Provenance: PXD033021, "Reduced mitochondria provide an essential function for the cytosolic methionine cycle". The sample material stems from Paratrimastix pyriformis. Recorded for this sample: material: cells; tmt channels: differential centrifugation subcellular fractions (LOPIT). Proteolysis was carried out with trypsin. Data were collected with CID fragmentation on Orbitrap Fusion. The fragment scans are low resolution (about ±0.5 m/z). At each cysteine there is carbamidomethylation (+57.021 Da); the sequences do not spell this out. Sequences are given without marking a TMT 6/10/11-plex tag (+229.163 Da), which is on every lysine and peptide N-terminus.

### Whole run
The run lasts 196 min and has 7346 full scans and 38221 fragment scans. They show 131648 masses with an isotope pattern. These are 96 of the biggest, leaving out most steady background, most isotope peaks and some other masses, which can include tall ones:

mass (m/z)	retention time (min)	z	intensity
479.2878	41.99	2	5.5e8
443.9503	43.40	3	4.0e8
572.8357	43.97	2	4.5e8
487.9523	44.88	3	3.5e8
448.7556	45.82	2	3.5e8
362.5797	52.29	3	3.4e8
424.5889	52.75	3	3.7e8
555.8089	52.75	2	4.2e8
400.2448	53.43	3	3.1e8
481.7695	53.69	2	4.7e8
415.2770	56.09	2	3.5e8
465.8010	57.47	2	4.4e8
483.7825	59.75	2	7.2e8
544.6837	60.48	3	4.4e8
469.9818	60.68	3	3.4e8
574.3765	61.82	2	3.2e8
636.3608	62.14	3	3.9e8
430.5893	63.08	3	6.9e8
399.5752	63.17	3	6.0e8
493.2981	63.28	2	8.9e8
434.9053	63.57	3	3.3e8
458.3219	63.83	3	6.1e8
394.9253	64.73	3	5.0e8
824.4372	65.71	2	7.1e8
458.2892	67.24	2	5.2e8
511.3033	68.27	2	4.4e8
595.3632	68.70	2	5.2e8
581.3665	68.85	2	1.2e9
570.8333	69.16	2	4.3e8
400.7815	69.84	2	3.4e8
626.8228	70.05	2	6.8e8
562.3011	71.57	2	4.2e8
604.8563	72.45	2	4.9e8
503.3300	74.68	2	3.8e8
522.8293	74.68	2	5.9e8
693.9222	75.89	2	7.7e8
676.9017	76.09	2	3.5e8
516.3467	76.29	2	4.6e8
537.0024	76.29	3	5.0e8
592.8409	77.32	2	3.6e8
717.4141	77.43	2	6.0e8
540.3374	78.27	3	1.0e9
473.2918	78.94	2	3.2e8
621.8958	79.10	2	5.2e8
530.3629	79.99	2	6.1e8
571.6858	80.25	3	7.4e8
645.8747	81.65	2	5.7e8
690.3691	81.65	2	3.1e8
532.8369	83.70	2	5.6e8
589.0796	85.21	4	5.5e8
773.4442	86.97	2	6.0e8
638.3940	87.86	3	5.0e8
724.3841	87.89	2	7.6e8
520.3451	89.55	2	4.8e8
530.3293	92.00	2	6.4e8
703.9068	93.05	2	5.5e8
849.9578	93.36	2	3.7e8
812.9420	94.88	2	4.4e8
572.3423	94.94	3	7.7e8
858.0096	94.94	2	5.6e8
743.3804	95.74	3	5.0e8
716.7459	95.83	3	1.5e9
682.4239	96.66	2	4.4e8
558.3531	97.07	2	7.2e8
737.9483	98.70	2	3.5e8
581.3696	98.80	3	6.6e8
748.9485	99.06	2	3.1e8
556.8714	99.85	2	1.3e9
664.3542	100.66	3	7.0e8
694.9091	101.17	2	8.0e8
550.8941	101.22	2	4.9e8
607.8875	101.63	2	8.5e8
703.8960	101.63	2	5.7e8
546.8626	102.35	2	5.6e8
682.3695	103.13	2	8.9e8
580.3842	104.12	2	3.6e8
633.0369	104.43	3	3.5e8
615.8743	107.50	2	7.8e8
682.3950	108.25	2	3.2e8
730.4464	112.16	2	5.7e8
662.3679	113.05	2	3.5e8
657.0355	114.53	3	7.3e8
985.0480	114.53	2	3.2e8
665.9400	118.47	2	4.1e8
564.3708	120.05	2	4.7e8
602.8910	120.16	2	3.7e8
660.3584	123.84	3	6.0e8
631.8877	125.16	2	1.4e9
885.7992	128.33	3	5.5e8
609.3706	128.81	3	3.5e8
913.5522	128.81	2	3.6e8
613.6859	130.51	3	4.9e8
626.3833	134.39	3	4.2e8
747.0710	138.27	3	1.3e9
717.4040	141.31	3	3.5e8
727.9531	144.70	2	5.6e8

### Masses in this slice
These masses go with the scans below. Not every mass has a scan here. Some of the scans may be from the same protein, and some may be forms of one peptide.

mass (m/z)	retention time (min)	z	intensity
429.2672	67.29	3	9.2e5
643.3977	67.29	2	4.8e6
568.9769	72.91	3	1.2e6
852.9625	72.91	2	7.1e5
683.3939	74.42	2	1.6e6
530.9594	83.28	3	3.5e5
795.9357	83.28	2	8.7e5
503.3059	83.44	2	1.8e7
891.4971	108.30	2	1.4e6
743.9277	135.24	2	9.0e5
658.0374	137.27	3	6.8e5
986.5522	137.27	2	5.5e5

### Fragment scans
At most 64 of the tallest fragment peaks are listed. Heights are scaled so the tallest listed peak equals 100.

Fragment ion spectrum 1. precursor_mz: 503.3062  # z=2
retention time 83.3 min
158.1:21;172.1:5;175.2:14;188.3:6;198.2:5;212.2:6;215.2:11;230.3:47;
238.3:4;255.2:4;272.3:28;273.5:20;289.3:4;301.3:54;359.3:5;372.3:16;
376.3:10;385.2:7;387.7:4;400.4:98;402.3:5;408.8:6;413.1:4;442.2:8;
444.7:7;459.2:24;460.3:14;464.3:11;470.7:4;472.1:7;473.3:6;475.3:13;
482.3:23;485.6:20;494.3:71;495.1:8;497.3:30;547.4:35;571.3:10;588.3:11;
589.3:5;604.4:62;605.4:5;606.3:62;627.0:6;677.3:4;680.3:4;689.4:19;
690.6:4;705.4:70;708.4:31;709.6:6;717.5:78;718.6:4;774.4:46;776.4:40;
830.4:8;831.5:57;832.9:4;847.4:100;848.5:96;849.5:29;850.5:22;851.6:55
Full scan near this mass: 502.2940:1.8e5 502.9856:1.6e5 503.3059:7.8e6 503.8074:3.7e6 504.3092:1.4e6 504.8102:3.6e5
ID: AVFGLGGR
Match confidence: confident, 99%
Explained peaks: y1-NH3+ (158.1), y1+ (175.2), y5++ (230.3), y3+ (289.3), b1+ (301.3), a2+ (372.3), y4-NH3+ (385.2), b2+ (400.4), y4+ (402.3), y5-NH3+ (442.2), y5+ (459.2), p-H2O++ (494.3), b3+ (547.4), y6-H2O+ (588.3), b4+ (604.4), b4+ 13C (605.4), y6+ (606.3), a5+ (689.4), y7+ (705.4), b5+ (717.5), b5+ 13C (718.6), b6+ (774.4), b7+ (831.5)

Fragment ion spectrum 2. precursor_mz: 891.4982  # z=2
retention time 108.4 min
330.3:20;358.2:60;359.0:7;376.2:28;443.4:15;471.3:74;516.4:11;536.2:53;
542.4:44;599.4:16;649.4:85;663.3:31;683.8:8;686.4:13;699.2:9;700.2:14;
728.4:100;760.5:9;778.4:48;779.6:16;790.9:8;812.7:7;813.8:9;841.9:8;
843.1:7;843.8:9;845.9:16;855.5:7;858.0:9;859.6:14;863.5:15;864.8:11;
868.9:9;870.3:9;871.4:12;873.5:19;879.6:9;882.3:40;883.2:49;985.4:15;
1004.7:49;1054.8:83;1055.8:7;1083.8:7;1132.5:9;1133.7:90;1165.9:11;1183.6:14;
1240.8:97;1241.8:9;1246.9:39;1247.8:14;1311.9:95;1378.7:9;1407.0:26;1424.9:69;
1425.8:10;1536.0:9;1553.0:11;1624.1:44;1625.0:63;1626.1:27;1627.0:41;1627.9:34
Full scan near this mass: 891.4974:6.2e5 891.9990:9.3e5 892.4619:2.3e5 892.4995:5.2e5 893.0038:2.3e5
ID: QLAGEYLEICK
Match confidence: confident, 99%
Explained peaks: a1+ (330.3), b1+ (358.2), y1+ (376.2), a2+ (443.4), b2+ (471.3), y2+ (536.2), b3+ (542.4), b4+ (599.4), y3+ (649.4), b5+ (728.4), y4-H2O+ (760.5), y4+ (778.4), y4+ 13C (779.6), b6-H2O+ or y5-H2O+ (873.5), p-H2O++ (882.3), b7+ (1004.7), y6+ (1054.8), y6+ 13C (1055.8), b8+ (1133.7), y7+ (1183.6), y8+ (1240.8), y8+ 13C (1241.8), b9+ (1246.9), b9+ 13C (1247.8), y9+ (1311.9), a10+ (1378.7), b10+ (1407.0), y10+ (1424.9), y10+ 13C (1425.8)

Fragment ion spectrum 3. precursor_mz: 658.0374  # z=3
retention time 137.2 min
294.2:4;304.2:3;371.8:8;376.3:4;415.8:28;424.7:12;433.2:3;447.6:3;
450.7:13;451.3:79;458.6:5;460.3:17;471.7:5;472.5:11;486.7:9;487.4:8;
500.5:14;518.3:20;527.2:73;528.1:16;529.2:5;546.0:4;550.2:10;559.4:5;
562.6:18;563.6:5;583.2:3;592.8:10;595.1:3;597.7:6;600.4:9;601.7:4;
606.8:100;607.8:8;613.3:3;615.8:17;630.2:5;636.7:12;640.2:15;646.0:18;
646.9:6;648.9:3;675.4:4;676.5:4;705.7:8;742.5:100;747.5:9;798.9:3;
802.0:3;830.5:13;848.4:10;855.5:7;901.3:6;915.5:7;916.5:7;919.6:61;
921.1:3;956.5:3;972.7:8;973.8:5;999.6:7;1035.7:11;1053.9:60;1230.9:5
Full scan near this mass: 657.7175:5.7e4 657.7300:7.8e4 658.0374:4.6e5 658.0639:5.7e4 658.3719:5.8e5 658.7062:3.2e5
ID: QELFTAPTIPVLEER
Match confidence: confident, 99%
Explained peaks: y2+ (304.2), y6++ (371.8), y3+ (433.2), b6++ (460.3), b2+ (487.4), y9++ (527.2), b8++ (559.4), b3+ (600.4), b9-H2O++ (606.8), y11++ (613.3), b9++ (615.8), y6+ (742.5), b4+ (747.5), b5-H2O+ (830.5), b5+ (848.4), y7+ (855.5), b6+ (919.6), y8+ (956.5), y9+ (1053.9), b9+ (1230.9)

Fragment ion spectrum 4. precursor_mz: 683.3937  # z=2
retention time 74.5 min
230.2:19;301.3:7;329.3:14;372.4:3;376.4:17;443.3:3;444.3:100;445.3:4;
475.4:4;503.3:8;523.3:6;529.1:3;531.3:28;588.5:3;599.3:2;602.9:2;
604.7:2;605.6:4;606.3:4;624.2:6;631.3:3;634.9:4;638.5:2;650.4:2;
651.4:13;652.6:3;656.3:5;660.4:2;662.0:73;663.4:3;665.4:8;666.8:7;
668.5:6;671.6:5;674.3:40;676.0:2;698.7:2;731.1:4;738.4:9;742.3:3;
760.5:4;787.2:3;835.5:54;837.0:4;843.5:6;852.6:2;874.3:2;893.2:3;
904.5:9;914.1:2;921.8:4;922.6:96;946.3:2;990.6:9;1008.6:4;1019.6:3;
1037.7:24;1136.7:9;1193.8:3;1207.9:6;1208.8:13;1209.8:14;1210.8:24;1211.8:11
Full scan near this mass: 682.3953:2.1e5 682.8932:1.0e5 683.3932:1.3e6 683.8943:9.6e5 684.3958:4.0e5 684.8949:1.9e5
ID: VDSPGGTFK
Match confidence: confident, 99%
Explained peaks: a1+ (301.3), b1+ (329.3), y1+ (376.4), b2+ (444.3), b2+ 13C (445.3), a3+ (503.3), y2+ (523.3), b3+ (531.3), y3+ (624.2), y4-H2O+ (663.4), p-H2O++ (674.3), y5+ (738.4), b6+ (742.3), y6+ (835.5), b7+ (843.5), y7-H2O+ (904.5), y7+ (922.6), b8+ (990.6), y8-H2O+ (1019.6), y8+ (1037.7)

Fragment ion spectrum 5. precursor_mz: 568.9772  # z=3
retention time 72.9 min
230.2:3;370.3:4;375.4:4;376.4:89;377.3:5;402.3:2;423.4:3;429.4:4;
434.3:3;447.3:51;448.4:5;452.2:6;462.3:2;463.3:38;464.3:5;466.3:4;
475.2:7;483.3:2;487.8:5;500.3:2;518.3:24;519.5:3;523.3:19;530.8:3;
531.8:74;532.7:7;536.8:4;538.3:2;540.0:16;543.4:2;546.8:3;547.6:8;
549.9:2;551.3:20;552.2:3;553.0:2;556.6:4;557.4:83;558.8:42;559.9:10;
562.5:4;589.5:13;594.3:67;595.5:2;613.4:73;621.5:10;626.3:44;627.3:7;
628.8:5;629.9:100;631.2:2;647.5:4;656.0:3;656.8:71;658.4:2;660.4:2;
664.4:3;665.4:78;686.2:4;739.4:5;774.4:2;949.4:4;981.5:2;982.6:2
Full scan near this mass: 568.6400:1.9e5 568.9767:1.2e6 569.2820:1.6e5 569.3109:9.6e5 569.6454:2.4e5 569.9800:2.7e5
ID: SVDADGAEAAAAAK
Match confidence: confident, 99%
Explained peaks: y1+ (376.4), y1+ 13C (377.3), y2-H2O+ (429.4), y2+ (447.3), y2+ 13C (448.4), y8++ (466.3), y3+ (518.3), y3+ 13C (519.5), b9++ (523.3), b10++ (558.8), y4+ (589.5), b11++ (594.3), b12++ (629.9), y5+ (660.4), b13++ (665.4), b6+ (774.4)

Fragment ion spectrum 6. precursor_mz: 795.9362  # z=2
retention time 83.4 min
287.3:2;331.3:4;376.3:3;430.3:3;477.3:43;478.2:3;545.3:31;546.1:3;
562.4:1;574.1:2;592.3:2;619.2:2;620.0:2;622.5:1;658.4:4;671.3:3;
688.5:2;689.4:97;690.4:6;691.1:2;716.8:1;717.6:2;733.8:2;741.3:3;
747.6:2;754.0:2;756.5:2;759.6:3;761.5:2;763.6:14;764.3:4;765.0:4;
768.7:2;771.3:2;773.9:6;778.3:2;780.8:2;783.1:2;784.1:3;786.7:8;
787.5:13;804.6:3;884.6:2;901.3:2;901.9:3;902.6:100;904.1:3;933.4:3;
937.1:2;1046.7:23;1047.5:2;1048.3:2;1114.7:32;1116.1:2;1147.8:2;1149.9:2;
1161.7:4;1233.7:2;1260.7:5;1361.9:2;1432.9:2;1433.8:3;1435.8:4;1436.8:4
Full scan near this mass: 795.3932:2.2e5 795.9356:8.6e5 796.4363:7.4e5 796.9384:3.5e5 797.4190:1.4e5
ID: TVDLEDPDTK
Match confidence: confident, 99%
Explained peaks: b1+ (331.3), y1+ (376.3), b2+ (430.3), y2+ (477.3), y2+ 13C (478.2), b3+ (545.3), b4+ (658.4), y4-H2O+ (671.3), y4+ (689.4), y4+ 13C (690.4), a5+ (759.6), p-H2O++ (786.7), y5+ (804.6), b6-H2O+ (884.6), b6+ (902.6), y6+ (933.4), y7+ (1046.7), y7+ 13C (1047.5), b8+ (1114.7), y8+ (1161.7), y9+ (1260.7)

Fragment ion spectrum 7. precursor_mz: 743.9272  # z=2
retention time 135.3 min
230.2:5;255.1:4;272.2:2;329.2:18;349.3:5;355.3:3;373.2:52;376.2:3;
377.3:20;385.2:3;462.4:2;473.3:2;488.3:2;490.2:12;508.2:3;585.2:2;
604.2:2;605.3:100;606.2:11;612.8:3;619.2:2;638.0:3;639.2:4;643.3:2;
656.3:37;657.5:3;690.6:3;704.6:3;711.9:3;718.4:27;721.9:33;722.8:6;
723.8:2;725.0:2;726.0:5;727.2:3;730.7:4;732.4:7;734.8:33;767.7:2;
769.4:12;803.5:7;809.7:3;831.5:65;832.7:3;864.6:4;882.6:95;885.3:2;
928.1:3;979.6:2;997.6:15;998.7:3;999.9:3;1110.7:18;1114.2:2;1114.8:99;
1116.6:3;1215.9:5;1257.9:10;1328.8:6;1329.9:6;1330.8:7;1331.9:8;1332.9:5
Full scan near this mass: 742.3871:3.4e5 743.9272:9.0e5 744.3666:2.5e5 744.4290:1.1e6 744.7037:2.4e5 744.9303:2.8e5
ID: FLDLLPADTPR
Match confidence: confident, 99%
Explained peaks: y2-NH3+ (255.1), y2+ (272.2), a1+ (349.3), y3-H2O+ (355.3), y3+ (373.2), b1+ (377.3), y7++ (385.2), a2+ (462.4), y4+ (488.3), b2+ (490.2), b3+ (605.3), b3+ 13C (606.2), y6-NH3+ (639.2), y6+ (656.3), b4+ (718.4), p-H2O++ (734.8), y7+ (769.4), a5+ (803.5), b5+ (831.5), y8-H2O+ (864.6), y8+ (882.6), y9-H2O+ (979.6), y9+ (997.6), y9+ 13C (998.7), y10+ (1110.7), b8+ (1114.8), b9+ (1215.9)

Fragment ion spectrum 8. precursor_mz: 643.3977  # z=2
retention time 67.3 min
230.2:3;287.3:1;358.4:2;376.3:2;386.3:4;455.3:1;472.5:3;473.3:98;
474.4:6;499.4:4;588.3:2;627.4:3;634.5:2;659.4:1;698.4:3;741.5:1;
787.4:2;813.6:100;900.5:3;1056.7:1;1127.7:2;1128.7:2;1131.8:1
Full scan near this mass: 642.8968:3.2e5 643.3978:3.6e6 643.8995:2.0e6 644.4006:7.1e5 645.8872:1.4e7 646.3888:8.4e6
ID: GVIQADPK
Match confidence: confident, 99%
Explained peaks: b1+ (287.3), y1+ (376.3), b2+ (386.3), y2-H2O+ (455.3), y2+ (473.3), y2+ 13C (474.4), b3+ (499.4), y3+ (588.3), b4+ (627.4), p-H2O++ (634.5), y4+ (659.4), b5+ (698.4), b6+ (813.6), y6+ (900.5)

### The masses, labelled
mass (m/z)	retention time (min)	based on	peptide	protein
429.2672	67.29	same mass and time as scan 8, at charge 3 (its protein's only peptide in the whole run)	GVIQADPK	Alpha-galactosidase (A0ABQ8UV99) (rests on one peptide)
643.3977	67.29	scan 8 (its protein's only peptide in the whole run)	GVIQADPK	Alpha-galactosidase (A0ABQ8UV99) (rests on one peptide)
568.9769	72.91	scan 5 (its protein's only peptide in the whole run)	SVDADGAEAAAAAK	Transmembrane protein (A0ABQ8UQL7) (rests on one peptide)
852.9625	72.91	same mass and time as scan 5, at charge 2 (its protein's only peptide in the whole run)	SVDADGAEAAAAAK	Transmembrane protein (A0ABQ8UQL7) (rests on one peptide)
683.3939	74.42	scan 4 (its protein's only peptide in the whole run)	VDSPGGTFK	Tether containing UBX domain for GLUT4 (A0ABQ8U7Z9) (rests on one peptide)
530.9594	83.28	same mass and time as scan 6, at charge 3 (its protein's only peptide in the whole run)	TVDLEDPDTK	Uncharacterized protein (A0ABQ8UQW6) (rests on one peptide)
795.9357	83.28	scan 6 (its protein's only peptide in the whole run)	TVDLEDPDTK	Uncharacterized protein (A0ABQ8UQW6) (rests on one peptide)
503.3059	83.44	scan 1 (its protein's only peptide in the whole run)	AVFGLGGR	Derlin (A0ABQ8UH69) (rests on one peptide)
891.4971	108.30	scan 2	QLAGEYLEICK	tRNA-dihydrouridine(16/17) synthase [NAD(P)(+)] (A0ABQ8UJJ8)
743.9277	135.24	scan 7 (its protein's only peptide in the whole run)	FLDLLPADTPR	Autophagy-related protein 18d (A0ABQ8U8H3) (rests on one peptide)
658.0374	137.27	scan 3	QELFTAPTIPVLEER	tRNA-dihydrouridine(16/17) synthase [NAD(P)(+)] (A0ABQ8UJJ8)
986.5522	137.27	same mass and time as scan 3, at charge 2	QELFTAPTIPVLEER	tRNA-dihydrouridine(16/17) synthase [NAD(P)(+)] (A0ABQ8UJJ8)

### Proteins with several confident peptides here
- Scans 2 and 3: 2 peptides of tRNA-dihydrouridine(16/17) synthase [NAD(P)(+)] (PAPYR_6234, A0ABQ8UJJ8). These scans cover residues 258-268 and 297-311 of its 335 residues.